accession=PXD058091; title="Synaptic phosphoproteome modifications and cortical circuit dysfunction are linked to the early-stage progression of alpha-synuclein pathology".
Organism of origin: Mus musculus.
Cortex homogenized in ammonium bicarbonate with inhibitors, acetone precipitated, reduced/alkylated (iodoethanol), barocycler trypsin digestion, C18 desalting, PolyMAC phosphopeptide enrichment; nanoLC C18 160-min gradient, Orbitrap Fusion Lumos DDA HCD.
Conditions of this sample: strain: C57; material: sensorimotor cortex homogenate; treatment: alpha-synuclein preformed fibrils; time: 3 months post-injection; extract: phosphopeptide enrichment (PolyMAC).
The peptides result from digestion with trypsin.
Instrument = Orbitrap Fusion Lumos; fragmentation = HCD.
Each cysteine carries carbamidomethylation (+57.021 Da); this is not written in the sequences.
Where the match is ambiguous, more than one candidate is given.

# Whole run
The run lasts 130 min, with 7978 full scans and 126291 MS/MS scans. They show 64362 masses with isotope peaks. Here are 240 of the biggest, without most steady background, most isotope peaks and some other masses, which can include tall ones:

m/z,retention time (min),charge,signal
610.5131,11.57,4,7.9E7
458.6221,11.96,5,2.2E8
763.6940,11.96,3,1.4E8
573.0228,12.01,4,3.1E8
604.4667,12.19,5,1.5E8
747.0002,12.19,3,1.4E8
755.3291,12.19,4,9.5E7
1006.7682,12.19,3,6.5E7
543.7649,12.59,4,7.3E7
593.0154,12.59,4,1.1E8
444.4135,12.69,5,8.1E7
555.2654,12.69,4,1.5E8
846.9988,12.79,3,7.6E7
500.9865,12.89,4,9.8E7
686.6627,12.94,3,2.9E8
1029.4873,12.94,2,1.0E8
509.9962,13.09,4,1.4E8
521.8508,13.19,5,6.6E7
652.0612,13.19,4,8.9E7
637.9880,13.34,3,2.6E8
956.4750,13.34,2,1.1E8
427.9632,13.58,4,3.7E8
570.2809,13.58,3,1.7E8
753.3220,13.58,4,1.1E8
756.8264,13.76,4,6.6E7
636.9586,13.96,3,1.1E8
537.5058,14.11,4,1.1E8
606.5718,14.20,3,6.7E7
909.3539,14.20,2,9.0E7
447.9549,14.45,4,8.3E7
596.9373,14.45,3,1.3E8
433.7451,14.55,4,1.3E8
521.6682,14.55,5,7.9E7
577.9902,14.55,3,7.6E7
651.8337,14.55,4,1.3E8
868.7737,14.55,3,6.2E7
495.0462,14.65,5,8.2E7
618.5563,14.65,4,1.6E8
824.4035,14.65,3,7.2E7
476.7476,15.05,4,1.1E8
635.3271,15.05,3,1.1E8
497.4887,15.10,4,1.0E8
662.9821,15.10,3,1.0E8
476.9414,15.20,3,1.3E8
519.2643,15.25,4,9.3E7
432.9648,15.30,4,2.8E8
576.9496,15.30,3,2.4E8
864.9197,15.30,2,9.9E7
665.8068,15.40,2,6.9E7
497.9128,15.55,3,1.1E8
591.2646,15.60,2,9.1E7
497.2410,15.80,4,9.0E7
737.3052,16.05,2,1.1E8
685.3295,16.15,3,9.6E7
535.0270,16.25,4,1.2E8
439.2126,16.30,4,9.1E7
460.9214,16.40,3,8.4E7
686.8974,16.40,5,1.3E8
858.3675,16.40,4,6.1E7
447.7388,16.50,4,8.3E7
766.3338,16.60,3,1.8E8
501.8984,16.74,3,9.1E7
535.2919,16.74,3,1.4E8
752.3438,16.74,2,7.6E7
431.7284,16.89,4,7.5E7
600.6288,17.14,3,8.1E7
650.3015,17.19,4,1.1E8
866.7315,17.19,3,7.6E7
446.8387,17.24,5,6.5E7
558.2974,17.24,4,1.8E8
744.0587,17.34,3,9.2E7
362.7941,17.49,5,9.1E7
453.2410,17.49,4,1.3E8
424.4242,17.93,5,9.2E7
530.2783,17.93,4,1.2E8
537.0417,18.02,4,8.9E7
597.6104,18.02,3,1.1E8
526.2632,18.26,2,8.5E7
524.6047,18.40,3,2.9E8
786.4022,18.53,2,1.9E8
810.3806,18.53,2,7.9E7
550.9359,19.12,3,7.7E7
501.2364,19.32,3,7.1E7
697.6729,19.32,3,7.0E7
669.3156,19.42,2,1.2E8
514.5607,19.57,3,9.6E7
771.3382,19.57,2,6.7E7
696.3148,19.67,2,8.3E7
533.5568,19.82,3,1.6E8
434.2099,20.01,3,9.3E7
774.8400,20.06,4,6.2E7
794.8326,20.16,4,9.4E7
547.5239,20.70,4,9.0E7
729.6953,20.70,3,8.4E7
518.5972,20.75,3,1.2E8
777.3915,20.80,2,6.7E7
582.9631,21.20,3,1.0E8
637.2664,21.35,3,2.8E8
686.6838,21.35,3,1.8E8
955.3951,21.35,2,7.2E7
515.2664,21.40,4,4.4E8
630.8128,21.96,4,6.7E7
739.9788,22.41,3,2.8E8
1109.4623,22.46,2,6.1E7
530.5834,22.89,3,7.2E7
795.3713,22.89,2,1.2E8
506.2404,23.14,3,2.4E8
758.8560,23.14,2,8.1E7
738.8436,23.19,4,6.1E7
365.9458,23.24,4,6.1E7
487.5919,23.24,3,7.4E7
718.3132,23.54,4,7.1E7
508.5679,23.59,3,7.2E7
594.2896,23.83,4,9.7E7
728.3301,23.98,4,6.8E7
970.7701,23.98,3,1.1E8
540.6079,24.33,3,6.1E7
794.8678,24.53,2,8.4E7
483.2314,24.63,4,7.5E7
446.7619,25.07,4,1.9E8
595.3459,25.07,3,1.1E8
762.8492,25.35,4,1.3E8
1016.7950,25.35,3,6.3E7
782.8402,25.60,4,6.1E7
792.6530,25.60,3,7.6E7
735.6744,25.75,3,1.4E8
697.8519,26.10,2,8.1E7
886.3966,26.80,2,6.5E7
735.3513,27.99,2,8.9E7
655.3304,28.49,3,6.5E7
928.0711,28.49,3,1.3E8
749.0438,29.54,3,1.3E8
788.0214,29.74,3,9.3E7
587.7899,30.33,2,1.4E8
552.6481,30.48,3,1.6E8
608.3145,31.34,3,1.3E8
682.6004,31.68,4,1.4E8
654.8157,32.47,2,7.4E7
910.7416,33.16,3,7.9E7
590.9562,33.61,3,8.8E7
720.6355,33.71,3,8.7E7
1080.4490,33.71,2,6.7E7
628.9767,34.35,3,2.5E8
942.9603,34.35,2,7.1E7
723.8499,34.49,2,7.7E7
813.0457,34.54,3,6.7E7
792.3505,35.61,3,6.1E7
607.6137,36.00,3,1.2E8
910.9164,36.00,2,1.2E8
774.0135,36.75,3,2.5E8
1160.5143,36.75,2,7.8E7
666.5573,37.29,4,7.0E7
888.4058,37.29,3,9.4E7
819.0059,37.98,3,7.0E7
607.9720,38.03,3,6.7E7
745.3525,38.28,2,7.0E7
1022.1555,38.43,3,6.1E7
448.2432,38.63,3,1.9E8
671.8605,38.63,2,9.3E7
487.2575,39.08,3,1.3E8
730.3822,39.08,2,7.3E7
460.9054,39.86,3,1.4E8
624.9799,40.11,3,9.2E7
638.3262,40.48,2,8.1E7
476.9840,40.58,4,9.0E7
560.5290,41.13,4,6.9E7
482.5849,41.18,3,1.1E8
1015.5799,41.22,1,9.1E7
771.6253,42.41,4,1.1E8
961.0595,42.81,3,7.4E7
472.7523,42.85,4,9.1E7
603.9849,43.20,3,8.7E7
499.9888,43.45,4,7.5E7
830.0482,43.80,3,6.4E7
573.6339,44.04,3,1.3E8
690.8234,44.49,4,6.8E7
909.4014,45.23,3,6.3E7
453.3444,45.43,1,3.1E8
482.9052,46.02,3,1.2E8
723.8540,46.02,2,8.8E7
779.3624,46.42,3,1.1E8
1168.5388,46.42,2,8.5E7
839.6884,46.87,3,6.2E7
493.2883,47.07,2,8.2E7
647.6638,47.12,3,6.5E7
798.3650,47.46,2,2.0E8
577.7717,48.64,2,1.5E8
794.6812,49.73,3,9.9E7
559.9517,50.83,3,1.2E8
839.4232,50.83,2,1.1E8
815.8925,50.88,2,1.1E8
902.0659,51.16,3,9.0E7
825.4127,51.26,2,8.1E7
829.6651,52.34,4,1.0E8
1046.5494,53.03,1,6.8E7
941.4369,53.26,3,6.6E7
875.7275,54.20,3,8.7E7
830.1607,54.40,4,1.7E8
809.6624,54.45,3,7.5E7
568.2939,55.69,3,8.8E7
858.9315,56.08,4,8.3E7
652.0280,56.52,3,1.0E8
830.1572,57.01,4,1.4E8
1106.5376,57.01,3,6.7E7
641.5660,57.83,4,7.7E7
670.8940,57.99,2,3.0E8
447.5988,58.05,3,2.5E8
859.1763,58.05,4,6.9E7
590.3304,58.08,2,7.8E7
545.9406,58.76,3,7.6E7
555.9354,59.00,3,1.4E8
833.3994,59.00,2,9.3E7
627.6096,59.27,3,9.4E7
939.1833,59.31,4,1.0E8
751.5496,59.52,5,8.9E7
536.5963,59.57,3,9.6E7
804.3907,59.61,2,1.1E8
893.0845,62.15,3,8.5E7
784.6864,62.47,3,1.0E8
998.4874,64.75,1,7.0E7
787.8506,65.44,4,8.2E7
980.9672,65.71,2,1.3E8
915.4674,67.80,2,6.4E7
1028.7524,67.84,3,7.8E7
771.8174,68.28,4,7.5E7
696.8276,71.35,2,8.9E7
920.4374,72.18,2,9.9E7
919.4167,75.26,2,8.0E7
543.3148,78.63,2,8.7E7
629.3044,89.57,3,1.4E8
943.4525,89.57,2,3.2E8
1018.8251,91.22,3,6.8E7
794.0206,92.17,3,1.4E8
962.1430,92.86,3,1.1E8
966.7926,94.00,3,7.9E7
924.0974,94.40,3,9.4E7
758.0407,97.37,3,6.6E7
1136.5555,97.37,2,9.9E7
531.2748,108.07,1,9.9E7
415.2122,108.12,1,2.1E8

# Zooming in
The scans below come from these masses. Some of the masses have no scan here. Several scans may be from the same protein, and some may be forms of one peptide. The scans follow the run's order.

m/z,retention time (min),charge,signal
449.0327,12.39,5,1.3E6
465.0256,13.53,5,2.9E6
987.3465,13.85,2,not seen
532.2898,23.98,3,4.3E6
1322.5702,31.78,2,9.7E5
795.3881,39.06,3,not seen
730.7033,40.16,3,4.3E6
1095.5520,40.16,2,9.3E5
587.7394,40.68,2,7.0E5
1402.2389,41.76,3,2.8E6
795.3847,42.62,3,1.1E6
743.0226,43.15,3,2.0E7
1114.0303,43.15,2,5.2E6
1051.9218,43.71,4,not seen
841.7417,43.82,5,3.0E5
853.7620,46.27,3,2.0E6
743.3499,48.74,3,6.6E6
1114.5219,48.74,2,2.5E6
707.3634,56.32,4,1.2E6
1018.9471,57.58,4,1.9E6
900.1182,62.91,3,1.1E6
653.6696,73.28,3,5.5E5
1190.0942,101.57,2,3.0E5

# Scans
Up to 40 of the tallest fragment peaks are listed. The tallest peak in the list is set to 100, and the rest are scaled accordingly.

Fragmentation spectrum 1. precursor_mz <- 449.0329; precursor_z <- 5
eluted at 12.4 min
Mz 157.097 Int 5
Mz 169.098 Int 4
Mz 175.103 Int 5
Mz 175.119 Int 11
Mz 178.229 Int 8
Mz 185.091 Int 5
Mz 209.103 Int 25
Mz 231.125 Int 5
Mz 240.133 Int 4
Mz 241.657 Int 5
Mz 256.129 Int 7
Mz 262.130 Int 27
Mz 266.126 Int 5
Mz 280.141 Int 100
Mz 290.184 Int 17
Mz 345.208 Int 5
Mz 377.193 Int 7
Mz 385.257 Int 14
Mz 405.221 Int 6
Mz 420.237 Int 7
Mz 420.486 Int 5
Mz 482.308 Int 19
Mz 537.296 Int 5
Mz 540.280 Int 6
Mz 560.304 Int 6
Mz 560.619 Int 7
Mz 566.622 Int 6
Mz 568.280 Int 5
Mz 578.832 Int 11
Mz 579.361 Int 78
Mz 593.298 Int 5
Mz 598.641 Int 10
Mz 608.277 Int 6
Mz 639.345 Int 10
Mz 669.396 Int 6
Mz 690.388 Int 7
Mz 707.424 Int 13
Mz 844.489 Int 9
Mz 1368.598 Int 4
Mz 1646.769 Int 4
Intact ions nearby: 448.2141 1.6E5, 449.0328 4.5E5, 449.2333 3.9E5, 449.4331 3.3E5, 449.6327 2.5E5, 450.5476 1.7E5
Rank 1: HAAPAPSAKSS(+79.97)PSKHQPPPIR
Match confidence: 55%
Alternative assignments: HAAPAPSAKS(+79.97)SPSKHQPPPIR (prob. 20%); HAAPAPS(+79.97)AKSSPSKHQPPPIR (prob. 20%)
Peak identities (top candidate): PS-28 internal 157.10, AP internal 169.10, y1 175.12, PS internal 185.09, b2 209.10, AAP internal 240.13, y4^2 241.66, APS internal 256.13, b3-18 262.13, HQ internal 266.13, b3 280.14, y5^2 290.18, b4 377.19, y3 385.26, y4 482.31, y10^2 578.83, y5 579.36, y16^3 598.64, y6-17 690.39, y6 707.42

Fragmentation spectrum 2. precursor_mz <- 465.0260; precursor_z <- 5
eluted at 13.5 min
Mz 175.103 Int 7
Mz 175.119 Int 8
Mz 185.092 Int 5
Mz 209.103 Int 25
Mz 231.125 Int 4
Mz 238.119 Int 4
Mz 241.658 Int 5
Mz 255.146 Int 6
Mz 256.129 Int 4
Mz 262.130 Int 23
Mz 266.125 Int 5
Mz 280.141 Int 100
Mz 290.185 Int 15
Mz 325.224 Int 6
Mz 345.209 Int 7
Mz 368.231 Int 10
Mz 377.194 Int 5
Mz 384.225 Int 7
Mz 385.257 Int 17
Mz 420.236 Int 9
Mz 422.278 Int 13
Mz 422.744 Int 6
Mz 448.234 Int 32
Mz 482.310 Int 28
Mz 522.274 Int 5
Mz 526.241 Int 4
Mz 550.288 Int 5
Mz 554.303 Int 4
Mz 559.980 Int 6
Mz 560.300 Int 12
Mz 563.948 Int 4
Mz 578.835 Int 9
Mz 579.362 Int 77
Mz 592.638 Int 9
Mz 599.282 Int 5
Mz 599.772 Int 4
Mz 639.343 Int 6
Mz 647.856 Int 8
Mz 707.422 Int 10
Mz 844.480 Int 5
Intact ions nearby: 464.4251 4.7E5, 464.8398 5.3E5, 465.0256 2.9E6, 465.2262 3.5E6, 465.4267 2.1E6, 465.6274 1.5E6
Rank 1: HAAPAPS(+79.97)AKSS(+79.97)PSKHQPPPIR
Match confidence: 45%
Alternative assignments: HAAPAPSAKS(+79.97)S(+79.97)PSKHQPPPIR (prob. 35%); HAAPAPS(+79.97)AKS(+79.97)SPSKHQPPPIR (prob. 10%)
Peak identities (top candidate): y1 175.12, PS internal 185.09, b2 209.10, y4^2 241.66, b3-18 262.13, HQ internal 266.13, b3 280.14, y5^2 290.19, y3-17 368.23, b4 377.19, y3 385.26, a5 420.24, y7^2 422.74, b5 448.23, y4 482.31, y10^2 578.84, y5 579.36, y6 707.42, y7 844.48

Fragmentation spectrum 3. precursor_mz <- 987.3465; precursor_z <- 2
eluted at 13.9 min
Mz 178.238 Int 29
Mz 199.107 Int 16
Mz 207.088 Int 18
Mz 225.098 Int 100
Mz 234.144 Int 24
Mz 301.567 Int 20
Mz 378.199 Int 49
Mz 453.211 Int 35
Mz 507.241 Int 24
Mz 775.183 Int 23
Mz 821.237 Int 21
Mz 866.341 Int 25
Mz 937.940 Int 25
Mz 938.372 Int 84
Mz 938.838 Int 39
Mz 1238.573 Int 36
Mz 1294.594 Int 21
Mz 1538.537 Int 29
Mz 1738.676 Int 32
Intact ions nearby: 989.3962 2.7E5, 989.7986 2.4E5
Rank 1: HSLDS(+79.97)DEEDDDEEGSSK
Match confidence: 99%
Alternative assignments: none
Peak identities: b2-18 207.09, b2 225.10, y2 234.14, y4 378.20, b4 453.21, y5 507.24, y8 866.34, y14-98 1538.54

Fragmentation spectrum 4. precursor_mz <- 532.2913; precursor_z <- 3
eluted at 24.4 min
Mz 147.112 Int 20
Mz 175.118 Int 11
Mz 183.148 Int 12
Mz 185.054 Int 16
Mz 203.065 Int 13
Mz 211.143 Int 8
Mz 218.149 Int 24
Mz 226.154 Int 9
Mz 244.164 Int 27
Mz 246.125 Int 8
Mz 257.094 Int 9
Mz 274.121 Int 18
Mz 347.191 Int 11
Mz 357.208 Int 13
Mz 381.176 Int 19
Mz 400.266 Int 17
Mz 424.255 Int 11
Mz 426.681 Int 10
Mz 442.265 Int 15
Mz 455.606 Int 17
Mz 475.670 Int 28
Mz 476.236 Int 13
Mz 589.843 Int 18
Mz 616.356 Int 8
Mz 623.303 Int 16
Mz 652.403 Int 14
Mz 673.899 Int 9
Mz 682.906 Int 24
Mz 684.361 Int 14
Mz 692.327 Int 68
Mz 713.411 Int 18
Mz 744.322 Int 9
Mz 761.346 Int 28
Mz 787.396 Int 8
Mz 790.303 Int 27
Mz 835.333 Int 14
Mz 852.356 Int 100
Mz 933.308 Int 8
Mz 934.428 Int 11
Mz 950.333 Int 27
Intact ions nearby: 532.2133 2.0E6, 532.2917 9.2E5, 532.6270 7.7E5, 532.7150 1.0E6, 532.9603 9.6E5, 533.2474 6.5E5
Rank 1: DDPYRPAKPIPTPK
Match confidence: 90%
Alternative assignments: none
Peak identities: y1 147.11, a2 203.07, y2-18 226.15, y2 244.16, y4-18 424.26, y4 442.27, y12^3 455.61, y6 652.40, y12-18^2 673.90, y12^2 682.91, b6 744.32

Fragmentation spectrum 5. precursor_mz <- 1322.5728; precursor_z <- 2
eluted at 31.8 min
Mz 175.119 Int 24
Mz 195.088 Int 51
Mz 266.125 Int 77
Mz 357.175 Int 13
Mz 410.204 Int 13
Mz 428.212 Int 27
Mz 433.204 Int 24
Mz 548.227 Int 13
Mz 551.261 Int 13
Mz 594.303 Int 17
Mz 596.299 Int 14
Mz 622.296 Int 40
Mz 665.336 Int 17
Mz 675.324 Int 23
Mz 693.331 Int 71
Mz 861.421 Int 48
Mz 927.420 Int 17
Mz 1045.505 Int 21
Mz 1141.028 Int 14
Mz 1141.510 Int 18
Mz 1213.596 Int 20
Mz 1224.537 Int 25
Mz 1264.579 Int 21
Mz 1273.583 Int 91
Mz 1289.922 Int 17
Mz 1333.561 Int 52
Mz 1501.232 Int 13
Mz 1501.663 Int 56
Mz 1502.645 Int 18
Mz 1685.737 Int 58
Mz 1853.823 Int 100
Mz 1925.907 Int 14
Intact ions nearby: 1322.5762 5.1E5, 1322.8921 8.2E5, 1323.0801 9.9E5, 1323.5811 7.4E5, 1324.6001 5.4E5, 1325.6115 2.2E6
Rank 1: GHAPSTAAPAPSPAPMSSSVQS(+79.97)DEER
Match confidence: 45%
Alternative assignments: GHAPSTAAPAPSPAPMSSS(+79.97)VQSDEER (prob. 20%); GHAPSTAAPAPSPAPMSS(+79.97)SVQSDEER (prob. 10%); GHAPSTAAPAPSPAPMS(+79.97)SSVQSDEER (prob. 10%)
Peak identities (top candidate): y1 175.12, b2 195.09, b3 266.13, APST internal 357.18, PSTAA internal 428.21, y3 433.20, y4 548.23, b6 551.26, a7 594.30, b7 622.30, a8 665.34, b8-18 675.32, b8 693.33, b10 861.42, y18-98^2 927.42, b12 1045.51, y23-98^2 1141.03, b14 1213.60, precursor-98^2 1273.58, y12-98 1333.56, y14-98 1501.66, y16-98 1685.74, y18-98 1853.82

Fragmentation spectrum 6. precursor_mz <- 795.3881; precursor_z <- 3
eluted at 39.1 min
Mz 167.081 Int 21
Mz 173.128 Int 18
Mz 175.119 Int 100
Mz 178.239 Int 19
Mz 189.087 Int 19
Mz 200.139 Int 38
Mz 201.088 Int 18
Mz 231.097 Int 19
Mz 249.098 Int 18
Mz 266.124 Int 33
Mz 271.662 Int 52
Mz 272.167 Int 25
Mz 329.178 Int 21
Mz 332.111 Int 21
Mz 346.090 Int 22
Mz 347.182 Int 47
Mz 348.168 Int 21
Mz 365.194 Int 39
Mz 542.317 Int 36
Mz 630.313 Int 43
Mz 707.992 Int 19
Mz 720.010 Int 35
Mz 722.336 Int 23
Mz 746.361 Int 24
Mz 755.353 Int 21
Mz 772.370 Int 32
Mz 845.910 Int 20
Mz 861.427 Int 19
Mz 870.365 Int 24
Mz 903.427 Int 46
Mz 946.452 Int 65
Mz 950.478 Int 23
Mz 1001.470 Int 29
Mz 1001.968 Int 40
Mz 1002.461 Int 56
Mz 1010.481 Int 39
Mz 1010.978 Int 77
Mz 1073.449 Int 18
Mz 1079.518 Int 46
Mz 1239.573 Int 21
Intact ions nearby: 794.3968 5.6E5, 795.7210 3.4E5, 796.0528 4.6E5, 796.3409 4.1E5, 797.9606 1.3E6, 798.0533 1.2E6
Rank 1: NLHQSNFSLSGAQIDDN(+0.98)NPRR
Match confidence: 90%
Alternative assignments: none
Peak identities: y1 175.12, a2 200.14, HQ internal 266.12, y4^2 271.66, y5^2 329.18, DDN(+0.98) internal 346.09, b3-18 347.18, b3-17 348.17, b3 365.19, y4 542.32, y6-17 755.35, y6 772.37, y15^2 845.91, y7-17 870.37, y17^2 946.45, y18-18^2 1001.47, y18-17^2 1001.97, y18-17^2+i 1002.46, y18^2 1010.48, y18^2+i 1010.98, b12-17 1239.57

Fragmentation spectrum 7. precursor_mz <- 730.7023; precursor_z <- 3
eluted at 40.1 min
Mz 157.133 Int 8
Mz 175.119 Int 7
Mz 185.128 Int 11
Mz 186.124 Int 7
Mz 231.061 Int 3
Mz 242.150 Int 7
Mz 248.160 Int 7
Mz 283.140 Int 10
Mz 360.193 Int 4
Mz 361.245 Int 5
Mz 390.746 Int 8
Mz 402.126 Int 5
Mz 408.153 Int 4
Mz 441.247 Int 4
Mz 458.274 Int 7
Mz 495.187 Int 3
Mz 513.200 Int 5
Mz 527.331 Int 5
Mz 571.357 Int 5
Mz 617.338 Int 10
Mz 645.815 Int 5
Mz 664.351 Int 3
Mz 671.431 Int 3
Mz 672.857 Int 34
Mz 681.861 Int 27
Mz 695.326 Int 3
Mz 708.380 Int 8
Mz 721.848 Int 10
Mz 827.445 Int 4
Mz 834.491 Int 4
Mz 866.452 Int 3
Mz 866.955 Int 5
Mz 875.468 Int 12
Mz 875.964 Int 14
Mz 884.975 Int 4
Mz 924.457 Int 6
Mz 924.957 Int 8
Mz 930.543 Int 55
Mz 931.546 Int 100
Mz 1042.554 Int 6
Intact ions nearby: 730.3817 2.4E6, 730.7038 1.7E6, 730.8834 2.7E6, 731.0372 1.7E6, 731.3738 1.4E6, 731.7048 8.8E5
Rank 1: IAGTPGTGGRLS(+79.97)PENNQVLTK
Match confidence: 85%
Alternative assignments: none
Peak identities: a2 157.13, b2 185.13, b3 242.15, y2 248.16, y3 361.25, y17-98^2 875.47, y17-98^2+i 875.96, y17^2 924.46, y17^2+i 924.96, y9 1042.55
Likely also present: DDNGKPYVLPSVR, charge 2, m/z 730.38; its peaks: y1 175.12, b2 231.06, b4 402.13, y4 458.27, y5 571.36, y8 930.54

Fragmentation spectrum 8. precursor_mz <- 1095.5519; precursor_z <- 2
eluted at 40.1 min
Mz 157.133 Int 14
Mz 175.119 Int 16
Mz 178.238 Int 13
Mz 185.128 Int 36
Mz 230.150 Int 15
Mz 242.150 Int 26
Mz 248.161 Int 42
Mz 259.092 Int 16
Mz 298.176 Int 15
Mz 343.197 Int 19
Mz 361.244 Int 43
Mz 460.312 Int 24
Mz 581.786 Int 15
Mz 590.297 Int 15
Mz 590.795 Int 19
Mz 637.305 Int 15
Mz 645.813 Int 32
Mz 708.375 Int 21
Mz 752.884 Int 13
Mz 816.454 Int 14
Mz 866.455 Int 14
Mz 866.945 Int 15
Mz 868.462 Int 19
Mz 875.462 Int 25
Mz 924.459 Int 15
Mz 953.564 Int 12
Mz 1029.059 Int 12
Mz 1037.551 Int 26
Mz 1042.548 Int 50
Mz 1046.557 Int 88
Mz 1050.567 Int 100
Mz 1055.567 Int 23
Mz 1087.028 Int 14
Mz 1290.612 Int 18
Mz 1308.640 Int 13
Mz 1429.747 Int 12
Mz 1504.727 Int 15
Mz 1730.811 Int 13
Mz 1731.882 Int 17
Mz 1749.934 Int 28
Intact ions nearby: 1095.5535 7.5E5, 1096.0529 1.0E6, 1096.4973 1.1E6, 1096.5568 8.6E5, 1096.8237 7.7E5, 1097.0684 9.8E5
Same neutral mass as scan 7, at another charge and at about the same time. Recurring here: that scan's b2, b3, y2, y3, y9 and y17^2.
Rank 1: IAGTPGTGGRLS(+79.97)PENNQVLTK
Match confidence: 98%
Alternative assignments: none
Peak identities: a2 157.13, b2 185.13, y2-18 230.15, b3 242.15, y2 248.16, b4 343.20, y3 361.24, y4 460.31, b16-98^2 752.88, y7 816.45, b10 868.46, y17-98^2 875.46, y17^2 924.46, y9 1042.55, precursor-98^2 1046.56, b12-98 1050.57, precursor-17^2 1087.03, b18-98 1731.88, y17-98 1749.93

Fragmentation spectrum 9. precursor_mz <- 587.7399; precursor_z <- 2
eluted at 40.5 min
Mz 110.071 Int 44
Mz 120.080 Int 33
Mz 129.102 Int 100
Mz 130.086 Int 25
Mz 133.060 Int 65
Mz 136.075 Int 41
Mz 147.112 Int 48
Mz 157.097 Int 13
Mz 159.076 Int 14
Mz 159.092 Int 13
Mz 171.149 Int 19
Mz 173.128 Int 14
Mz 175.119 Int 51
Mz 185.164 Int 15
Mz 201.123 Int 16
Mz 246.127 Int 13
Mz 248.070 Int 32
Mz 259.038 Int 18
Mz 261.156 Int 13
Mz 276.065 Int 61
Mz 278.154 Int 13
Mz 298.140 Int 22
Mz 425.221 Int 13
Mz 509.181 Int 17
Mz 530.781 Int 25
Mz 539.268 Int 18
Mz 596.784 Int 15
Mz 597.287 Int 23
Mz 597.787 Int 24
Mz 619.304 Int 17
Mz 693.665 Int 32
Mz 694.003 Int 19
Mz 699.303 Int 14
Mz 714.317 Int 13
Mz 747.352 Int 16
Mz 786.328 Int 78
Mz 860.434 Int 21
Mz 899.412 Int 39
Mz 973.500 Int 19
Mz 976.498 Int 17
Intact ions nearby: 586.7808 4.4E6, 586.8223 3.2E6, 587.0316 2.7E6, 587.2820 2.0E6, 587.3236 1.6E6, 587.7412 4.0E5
Rank 1: DCISCNFMK
Match confidence: 99%
Alternative assignments: none
Peak identities: imm F 120.08, y1-18 129.10, y1-17 130.09, y1 147.11, a2 248.07, b2 276.07, y2 278.15, y3 425.22, SCNF internal 509.18, y4 539.27, y5 699.30, y6 786.33, y7 899.41

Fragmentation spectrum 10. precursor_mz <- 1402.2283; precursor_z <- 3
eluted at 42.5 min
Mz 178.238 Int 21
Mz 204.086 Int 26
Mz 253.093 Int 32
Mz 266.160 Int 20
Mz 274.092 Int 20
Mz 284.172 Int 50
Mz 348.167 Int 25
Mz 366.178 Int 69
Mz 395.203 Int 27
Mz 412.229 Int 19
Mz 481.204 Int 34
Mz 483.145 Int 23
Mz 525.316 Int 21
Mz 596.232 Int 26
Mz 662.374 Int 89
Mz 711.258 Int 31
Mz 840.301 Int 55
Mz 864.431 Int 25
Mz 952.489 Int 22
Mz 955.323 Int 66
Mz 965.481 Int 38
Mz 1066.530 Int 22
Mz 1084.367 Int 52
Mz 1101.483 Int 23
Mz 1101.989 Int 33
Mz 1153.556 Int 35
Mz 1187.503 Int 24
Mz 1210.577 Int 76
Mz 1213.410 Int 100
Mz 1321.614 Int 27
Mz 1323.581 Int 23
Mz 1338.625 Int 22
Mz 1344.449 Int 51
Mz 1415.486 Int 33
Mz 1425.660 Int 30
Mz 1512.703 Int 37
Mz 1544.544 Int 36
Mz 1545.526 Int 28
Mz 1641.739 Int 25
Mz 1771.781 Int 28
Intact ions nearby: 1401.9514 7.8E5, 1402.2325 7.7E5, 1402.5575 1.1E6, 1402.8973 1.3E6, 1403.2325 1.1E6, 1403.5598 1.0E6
Rank 1: DLHDDDEDEEMAETADGDSMNVEESSQGSTTSDHLQHK
Match confidence: 99%
Alternative assignments: none
Peak identities: HD internal 253.09, y2-18 266.16, y2 284.17, b3-18 348.17, b3 366.18, y3-17 395.20, y3 412.23, b4 481.20, HDDD internal 483.15, y4 525.32, b5 596.23, y5 662.37, b6 711.26, b7 840.30, y7 864.43, b8 955.32, y8 965.48, y9 1066.53, b9 1084.37, y20^2 1101.48, y20^2+i 1101.99, y10 1153.56, y22^2 1187.50, y11 1210.58, b10 1213.41, y12-17 1321.61, y12 1338.63, b11 1344.45, b12 1415.49, y13 1425.66, y14 1512.70, b13 1544.54, y15 1641.74

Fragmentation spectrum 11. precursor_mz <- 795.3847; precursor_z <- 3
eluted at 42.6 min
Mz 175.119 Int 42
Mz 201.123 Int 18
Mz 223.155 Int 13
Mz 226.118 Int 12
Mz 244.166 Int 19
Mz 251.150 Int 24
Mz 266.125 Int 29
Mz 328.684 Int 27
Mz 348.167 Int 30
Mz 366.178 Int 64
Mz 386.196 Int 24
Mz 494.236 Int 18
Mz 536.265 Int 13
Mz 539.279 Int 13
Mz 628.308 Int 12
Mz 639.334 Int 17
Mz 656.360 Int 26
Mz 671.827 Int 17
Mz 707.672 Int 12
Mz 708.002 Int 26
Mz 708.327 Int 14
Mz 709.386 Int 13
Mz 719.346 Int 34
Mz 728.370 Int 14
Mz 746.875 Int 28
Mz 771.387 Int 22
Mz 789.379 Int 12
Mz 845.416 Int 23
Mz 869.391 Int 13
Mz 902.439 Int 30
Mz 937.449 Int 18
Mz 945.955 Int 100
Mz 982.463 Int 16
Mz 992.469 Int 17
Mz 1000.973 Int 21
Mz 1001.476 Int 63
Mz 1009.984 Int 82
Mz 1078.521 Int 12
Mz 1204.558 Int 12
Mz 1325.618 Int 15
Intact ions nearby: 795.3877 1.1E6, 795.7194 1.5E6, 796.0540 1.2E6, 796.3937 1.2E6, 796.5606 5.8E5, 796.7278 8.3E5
Rank 1: N(+0.98)LHQSNFSLSGAQIDDNNPRR
Match confidence: 98%
Alternative assignments: none
Peak identities: y1 175.12, a2 201.12, LH-28 internal 223.16, LH internal 251.15, HQ internal 266.13, y5^2 328.68, b3-18 348.17, b3 366.18, y6^2 386.20, b4 494.24, y11^2 628.31, y5-17 639.33, y5 656.36, y12^2 671.83, y19^3 719.35, y13^2 728.37, y6 771.39, precursor-18^3 789.38, y15^2 845.42, y7-17 869.39, y16^2 902.44, y17-17^2 937.45, y17^2 945.96, y8-17 982.46, y18-18^2 1000.97, y18-17^2 1001.48, y18^2 1009.98, y19^2 1078.52, y12-17 1325.62

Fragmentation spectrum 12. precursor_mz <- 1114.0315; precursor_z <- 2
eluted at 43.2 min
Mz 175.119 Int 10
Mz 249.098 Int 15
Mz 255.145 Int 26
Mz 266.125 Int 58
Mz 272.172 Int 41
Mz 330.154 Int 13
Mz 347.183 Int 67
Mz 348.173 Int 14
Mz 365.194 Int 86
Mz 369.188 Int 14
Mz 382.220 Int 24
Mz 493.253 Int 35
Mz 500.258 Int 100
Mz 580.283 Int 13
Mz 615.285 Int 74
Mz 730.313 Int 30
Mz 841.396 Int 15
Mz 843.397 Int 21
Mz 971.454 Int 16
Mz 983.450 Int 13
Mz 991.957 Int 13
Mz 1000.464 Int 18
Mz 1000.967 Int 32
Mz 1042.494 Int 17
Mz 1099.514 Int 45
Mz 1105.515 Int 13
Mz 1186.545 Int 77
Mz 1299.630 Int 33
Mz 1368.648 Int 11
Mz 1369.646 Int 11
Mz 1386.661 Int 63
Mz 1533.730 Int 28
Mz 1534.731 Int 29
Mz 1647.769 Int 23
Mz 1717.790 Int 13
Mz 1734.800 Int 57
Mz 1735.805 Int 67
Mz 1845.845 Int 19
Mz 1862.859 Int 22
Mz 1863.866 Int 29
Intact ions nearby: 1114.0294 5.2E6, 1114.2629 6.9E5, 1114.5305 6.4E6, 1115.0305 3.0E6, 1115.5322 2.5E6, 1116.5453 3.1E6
Relative to scan 6, this peptide measures about 157.09 Da lighter. Recurring here: scan 6's b3 and y1. Moved by the same mass: scan 6's y6 to 615.29 (y5 here).
Rank 1: NLHQSNFSLSGAQIDDNNPR
Match confidence: 99%
Alternative assignments: none
Peak identities: y1 175.12, y2-17 255.15, HQ internal 266.13, y2 272.17, b3-18 347.18, b3 365.19, y3-17 369.19, b4 493.25, y4 500.26, b5 580.28, y5 615.29, y6 730.31, b7 841.40, y7 843.40, y8 971.45, y18-17^2 991.96, y18^2 1000.46, y18^2+i 1000.97, y9 1042.49, y10 1099.51, precursor-17^2 1105.52, y11 1186.55, y12 1299.63, y13-18 1368.65, y13-17 1369.65, y13 1386.66, y14 1533.73, y14+i 1534.73, y15 1647.77, y16-17 1717.79, y16 1734.80, y16+i 1735.81, y17-17 1845.85, y17 1862.86, y17+i 1863.87

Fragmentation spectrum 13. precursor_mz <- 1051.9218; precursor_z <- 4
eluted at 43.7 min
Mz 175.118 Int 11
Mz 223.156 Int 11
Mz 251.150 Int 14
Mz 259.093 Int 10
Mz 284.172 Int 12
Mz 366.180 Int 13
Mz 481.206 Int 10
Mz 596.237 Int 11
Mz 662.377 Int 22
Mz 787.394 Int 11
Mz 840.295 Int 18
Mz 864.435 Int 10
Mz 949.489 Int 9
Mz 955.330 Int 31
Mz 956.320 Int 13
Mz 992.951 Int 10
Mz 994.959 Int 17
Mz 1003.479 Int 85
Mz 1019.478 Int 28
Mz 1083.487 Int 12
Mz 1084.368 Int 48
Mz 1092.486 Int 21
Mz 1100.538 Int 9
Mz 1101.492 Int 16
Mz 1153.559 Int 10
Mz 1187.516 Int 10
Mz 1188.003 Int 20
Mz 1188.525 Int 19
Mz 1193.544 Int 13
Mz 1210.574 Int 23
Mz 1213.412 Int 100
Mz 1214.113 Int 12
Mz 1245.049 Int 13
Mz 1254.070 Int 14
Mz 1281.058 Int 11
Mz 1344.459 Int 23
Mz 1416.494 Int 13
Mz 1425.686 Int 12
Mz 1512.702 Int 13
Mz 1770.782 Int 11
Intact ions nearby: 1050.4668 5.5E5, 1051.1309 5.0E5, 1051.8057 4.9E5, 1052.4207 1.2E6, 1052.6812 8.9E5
Same neutral mass as scan 10, in a different charge state. The peaks in common include that scan's y5, y7, y10, y11, y13, y14, y20^2 and y22^2.
Rank 1: DLHDDDEDEEMAETADGDSMNVEESSQGSTTSDHLQHK
Match confidence: 99%
Alternative assignments: none
Peak identities: LH-28 internal 223.16, LH internal 251.15, EE internal 259.09, y2 284.17, b3 366.18, b4 481.21, b5 596.24, y5 662.38, b7 840.30, y7 864.44, b8 955.33, b9 1084.37, y20-18^2 1092.49, y20^2 1101.49, y10 1153.56, y22^2 1187.52, y11-17 1193.54, y11 1210.57, b10 1213.41, y23^2 1245.05, b11 1344.46, y13 1425.69, y14 1512.70, y16 1770.78

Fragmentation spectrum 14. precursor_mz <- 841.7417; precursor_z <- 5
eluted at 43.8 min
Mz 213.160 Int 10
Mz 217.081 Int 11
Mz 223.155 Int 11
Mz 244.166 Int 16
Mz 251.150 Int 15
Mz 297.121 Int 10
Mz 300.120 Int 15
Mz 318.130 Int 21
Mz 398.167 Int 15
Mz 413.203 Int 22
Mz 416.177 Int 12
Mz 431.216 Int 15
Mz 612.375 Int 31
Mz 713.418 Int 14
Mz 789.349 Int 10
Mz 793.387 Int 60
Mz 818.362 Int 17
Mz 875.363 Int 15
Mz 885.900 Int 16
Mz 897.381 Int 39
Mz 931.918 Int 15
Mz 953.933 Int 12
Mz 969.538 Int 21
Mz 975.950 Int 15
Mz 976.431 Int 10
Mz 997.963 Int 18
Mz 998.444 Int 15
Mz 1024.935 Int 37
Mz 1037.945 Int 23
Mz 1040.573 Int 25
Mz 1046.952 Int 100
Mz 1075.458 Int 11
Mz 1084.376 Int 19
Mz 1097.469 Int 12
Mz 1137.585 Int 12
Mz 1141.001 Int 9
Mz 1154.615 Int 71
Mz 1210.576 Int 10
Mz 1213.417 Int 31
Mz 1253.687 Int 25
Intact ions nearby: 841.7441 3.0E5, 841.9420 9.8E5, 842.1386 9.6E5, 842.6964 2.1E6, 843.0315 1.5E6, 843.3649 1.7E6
Same neutral mass as scan 10, at another charge. The peaks in common include scan 10's b9, b10 and y11.
Rank 1: DLHDDDEDEEMAETADGDSMNVEESSQGSTTSDHLQHK
Match confidence: 60%
Alternative assignments: none
Peak identities: y16^2 885.90, b9 1084.38, y11 1210.58, b10 1213.42
Likely also present: SETLVNAQQTPLGTPK, charge 2, m/z 842.45; its peaks: b2 217.08, y2 244.17, b3 318.13, b4 431.22, y6 612.38, y7 713.42, y9 969.54, y10 1040.57, y11 1154.62, y12 1253.69

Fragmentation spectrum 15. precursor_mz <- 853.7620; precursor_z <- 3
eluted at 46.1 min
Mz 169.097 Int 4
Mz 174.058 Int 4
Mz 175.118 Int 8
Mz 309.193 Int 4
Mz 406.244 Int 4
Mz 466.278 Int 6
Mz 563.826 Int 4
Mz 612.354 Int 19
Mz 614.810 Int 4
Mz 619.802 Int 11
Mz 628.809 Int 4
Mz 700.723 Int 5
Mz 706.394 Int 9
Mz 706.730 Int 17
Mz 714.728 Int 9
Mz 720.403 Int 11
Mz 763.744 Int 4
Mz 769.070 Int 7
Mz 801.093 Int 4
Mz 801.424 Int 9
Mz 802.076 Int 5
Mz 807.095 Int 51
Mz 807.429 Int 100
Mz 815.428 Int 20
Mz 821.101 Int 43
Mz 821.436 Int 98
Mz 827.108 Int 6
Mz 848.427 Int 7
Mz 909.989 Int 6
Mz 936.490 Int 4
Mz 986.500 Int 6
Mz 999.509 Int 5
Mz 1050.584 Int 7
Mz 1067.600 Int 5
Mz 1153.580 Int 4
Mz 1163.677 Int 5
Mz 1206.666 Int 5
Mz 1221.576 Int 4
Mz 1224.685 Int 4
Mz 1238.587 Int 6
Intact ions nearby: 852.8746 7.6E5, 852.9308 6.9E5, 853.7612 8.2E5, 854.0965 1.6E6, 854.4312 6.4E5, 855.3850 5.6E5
Rank 1: (+42.01)-MEPALGSERRS(+79.97)PPGPGVPRPPPR
Match confidence: 55%
Alternative assignments: none
Peak identities: b1 174.06, y1 175.12, y4 466.28, y11^2 563.83, y12^2 612.35, b11-98^2 619.80, precursor-98^3 821.10, precursor-98^3+i 821.44, y12-17 1206.67, b11-98 1238.59

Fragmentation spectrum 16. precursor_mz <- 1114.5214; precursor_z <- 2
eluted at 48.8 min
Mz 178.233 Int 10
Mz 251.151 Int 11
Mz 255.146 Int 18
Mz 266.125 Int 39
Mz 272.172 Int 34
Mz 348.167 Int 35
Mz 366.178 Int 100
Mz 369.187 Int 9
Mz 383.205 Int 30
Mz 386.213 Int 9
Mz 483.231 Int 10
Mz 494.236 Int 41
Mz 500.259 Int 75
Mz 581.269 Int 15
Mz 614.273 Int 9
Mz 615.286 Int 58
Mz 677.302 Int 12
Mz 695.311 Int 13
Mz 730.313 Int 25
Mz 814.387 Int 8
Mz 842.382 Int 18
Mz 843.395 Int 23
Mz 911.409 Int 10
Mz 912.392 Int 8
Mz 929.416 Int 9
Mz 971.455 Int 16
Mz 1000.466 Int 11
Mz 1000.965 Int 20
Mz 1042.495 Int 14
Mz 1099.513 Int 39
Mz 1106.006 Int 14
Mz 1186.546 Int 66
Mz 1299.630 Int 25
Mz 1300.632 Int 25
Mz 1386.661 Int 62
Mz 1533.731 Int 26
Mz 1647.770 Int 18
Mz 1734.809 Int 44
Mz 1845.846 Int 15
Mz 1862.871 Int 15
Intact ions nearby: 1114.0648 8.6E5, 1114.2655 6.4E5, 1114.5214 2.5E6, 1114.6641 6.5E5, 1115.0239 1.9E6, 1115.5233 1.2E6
Compared with scan 12, this peptide measures about 0.98 Da heavier. Shared peaks include that scan's y10, y12, y13, y14, y15, y16, y17 and y18^2. Moved by the same mass: scan 12's b3 to 366.18, b4 to 494.24, b5 to 581.27, b7 to 842.38.
Rank 1: N(+0.98)LHQSNFSLSGAQIDDNNPR
Match confidence: 95%
Alternative assignments: none
Peak identities: LH internal 251.15, y2-17 255.15, HQ internal 266.13, y2 272.17, b3-18 348.17, b3 366.18, y3-17 369.19, y3 386.21, y4-17 483.23, b4 494.24, y4 500.26, b5 581.27, y5 615.29, b6-18 677.30, b6 695.31, y6 730.31, a7 814.39, b7 842.38, y7 843.40, b8-18 911.41, b8-17 912.39, b8 929.42, y8 971.46, y18^2 1000.47, y18^2+i 1000.97, b9 1042.50, y10 1099.51, precursor-17^2 1106.01, b11 1186.55, y12 1299.63, y12+i 1300.63, y13 1386.66, y14 1533.73, y15 1647.77, y16 1734.81, y17-17 1845.85, y17 1862.87

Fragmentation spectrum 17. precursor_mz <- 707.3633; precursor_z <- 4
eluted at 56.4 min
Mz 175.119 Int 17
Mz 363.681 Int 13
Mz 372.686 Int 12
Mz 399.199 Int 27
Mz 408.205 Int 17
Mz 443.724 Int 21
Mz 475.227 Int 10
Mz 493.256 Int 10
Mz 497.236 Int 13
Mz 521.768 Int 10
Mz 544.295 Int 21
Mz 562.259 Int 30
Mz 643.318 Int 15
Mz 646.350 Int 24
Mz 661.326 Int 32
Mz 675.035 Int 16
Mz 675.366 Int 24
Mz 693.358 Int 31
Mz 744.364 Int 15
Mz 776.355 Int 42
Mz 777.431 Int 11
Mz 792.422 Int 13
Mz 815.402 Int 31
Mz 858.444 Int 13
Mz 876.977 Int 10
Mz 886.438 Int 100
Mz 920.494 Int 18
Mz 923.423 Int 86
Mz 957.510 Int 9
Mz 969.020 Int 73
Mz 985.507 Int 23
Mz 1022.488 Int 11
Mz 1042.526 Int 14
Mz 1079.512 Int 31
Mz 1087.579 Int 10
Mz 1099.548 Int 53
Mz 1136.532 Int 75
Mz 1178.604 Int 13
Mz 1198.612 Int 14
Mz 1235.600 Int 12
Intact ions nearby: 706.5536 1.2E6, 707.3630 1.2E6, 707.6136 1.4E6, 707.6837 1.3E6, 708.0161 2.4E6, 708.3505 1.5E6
Rank 1: TSAAS(+79.97)PPVVPSAEQPRPIVEEELSKK
Match confidence: 30%
Alternative assignments: T(+79.97)SAASPPVVPSAEQPRPIVEEELSKK (prob. 15%); TS(+79.97)AASPPVVPSAEQPRPIVEEELSKK (prob. 10%)
Peak identities (top candidate): b6-98 497.24, y17^3 646.35, b8-98 693.36, b9-98 792.42, y15^2 876.98, y16^2 920.49, y17^2 969.02
Likely also present: RGTGGVDTAAVGGVFDVSNADR, charge 3, m/z 707.68; its peaks: y1 175.12, y4 475.23, y5 562.26, b7 643.32, y6 661.33, b8 744.36, y7 776.36, b9 815.40, b10 886.44, y8 923.42, b11 985.51, y9 1022.49, b12 1042.53, y10 1079.51, b13 1099.55, y11 1136.53, b14 1198.61, y12 1235.60

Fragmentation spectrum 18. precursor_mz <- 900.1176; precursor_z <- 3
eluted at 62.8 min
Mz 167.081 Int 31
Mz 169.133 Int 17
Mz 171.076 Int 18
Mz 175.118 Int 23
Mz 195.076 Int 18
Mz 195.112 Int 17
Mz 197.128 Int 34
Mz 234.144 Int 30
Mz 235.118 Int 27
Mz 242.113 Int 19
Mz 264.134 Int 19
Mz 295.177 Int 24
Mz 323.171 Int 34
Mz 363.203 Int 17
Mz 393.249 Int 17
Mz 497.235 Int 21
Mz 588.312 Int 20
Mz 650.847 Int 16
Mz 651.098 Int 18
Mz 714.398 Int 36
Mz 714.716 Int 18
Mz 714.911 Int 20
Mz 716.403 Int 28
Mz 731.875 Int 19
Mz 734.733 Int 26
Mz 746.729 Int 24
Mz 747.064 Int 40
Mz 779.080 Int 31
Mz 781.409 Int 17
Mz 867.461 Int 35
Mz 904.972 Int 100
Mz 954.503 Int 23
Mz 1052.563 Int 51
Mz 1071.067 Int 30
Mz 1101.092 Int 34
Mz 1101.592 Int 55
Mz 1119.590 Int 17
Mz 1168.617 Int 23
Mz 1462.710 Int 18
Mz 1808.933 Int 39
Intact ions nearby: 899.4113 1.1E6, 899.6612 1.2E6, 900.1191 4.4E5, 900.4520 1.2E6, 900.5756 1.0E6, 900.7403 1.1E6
Rank 1: TSAAS(+79.97)PPVVPSAEQPRPIVEEELSK
Match confidence: 30%
Alternative assignments: TS(+79.97)AASPPVVPSAEQPRPIVEEELSK (prob. 20%); T(+79.97)SAASPPVVPSAEQPRPIVEEELSK (prob. 5%)
Peak identities (top candidate): b2-18 171.08, y2 234.14, b3-18 242.11, PPVV internal 393.25, b6-98 497.24, precursor-98^3 867.46, y16^2 904.97, y17^2 954.50, y19^2 1052.56, y20^2 1101.09, y20^2+i 1101.59, y16 1808.93

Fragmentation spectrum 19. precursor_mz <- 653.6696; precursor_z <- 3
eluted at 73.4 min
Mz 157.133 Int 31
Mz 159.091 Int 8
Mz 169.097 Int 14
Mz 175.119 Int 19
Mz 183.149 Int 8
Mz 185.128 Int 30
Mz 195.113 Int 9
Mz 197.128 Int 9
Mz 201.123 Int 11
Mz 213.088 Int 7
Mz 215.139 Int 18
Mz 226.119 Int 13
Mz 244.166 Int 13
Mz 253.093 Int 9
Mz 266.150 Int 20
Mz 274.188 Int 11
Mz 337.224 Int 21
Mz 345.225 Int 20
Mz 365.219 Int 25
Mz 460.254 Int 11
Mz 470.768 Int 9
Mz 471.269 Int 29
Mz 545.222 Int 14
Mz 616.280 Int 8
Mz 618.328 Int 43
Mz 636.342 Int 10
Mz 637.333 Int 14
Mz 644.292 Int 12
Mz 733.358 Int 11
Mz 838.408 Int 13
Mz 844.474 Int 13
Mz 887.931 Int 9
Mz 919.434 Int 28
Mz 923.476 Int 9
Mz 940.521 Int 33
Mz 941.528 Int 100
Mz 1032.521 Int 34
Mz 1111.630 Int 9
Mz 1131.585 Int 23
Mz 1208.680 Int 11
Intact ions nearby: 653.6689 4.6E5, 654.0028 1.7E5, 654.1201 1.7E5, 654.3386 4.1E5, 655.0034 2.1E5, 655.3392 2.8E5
Rank 1: IAVGSDADVVIWDPDKMK
Match confidence: 90%
Alternative assignments: none
Peak identities: a2 157.13, imm W 159.09, b2 185.13, y3-17^2 195.11, y5 618.33, y6 733.36, y15^2 838.41, y16^2 887.93, y7 919.43, y8 1032.52, y9 1131.59

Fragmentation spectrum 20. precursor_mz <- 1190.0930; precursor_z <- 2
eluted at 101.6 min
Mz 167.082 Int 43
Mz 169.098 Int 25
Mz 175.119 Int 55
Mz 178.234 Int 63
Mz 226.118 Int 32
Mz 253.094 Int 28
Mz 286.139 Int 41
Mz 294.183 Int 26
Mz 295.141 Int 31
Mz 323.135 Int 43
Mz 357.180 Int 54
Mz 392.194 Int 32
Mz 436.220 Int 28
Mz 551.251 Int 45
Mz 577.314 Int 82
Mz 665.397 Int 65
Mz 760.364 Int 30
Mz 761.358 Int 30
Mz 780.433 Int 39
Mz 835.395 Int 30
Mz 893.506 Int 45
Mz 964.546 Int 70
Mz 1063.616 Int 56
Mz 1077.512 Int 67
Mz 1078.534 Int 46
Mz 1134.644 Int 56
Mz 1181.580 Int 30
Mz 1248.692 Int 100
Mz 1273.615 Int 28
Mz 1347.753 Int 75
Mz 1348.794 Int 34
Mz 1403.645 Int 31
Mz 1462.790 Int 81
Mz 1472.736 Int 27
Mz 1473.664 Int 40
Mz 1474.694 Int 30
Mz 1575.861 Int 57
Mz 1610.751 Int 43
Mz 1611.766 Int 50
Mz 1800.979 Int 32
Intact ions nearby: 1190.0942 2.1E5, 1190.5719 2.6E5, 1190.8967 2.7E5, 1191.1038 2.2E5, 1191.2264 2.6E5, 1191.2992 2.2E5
Rank 1: QWPS(+79.97)PGALDVNAVALDTLLYR
Match confidence: 99%
Alternative assignments: none
Peak identities: y1 175.12, PGA internal 226.12, y5 665.40, y6 780.43, y7 893.51, y8 964.55, y9 1063.62, y10 1134.64, precursor-17^2 1181.58, y11 1248.69, y12 1347.75, y13 1462.79, y14 1575.86, y17 1800.98

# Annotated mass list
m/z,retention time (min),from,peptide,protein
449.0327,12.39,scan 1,HAAPAPSAKSS(+79.97)PSKHQPPPIR (site uncertain),Crmp1
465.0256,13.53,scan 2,HAAPAPS(+79.97)AKSS(+79.97)PSKHQPPPIR (site uncertain),Crmp1
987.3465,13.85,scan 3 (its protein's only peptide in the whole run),HSLDS(+79.97)DEEDDDEEGSSK,Cd2bp2 (rests on one peptide)
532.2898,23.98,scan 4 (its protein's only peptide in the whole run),DDPYRPAKPIPTPK,Riok3 (rests on one peptide)
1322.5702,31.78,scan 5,GHAPSTAAPAPSPAPMSSSVQS(+79.97)DEER (site uncertain),Tmem163
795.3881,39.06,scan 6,NLHQSNFSLSGAQIDDN(+0.98)NPRR,Crmp1
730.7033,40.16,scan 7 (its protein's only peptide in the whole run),IAGTPGTGGRLS(+79.97)PENNQVLTK,Taf12 (rests on one peptide)
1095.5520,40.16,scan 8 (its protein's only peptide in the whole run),IAGTPGTGGRLS(+79.97)PENNQVLTK,Taf12 (rests on one peptide)
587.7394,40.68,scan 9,DCISCNFMK,Dpp10
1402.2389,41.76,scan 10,DLHDDDEDEEMAETADGDSMNVEESSQGSTTSDHLQHK,Ppp1r2
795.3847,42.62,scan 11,N(+0.98)LHQSNFSLSGAQIDDNNPRR,Crmp1
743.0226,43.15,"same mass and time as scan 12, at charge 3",NLHQSNFSLSGAQIDDNNPR,Crmp1
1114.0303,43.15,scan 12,NLHQSNFSLSGAQIDDNNPR,Crmp1
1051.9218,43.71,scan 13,DLHDDDEDEEMAETADGDSMNVEESSQGSTTSDHLQHK,Ppp1r2
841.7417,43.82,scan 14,DLHDDDEDEEMAETADGDSMNVEESSQGSTTSDHLQHK (uncertain),"Ppp1r2, if the peptide is right"
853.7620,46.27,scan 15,(+42.01)-MEPALGSERRS(+79.97)PPGPGVPRPPPR (uncertain),"Tmem163, if the peptide is right"
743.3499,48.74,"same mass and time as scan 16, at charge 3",N(+0.98)LHQSNFSLSGAQIDDNNPR,Crmp1
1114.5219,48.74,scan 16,N(+0.98)LHQSNFSLSGAQIDDNNPR,Crmp1
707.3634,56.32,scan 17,TSAAS(+79.97)PPVVPSAEQPRPIVEEELSKK (only a guess),"Ppp1r2, if the peptide is right"
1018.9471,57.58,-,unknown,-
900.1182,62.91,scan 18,TSAAS(+79.97)PPVVPSAEQPRPIVEEELSK (only a guess),"Ppp1r2, if the peptide is right"
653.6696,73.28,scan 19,IAVGSDADVVIWDPDKMK,Crmp1
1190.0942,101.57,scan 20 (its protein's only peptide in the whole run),QWPS(+79.97)PGALDVNAVALDTLLYR,Rundc3b (rests on one peptide)

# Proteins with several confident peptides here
- Scans 1, 2, 6, 11, 12, 16 and 19: 4 peptides of Dihydropyrimidinase-related protein 1 (Crmp1, P97427). These scans cover residues 401-418 and 512-553 of its 572 residues.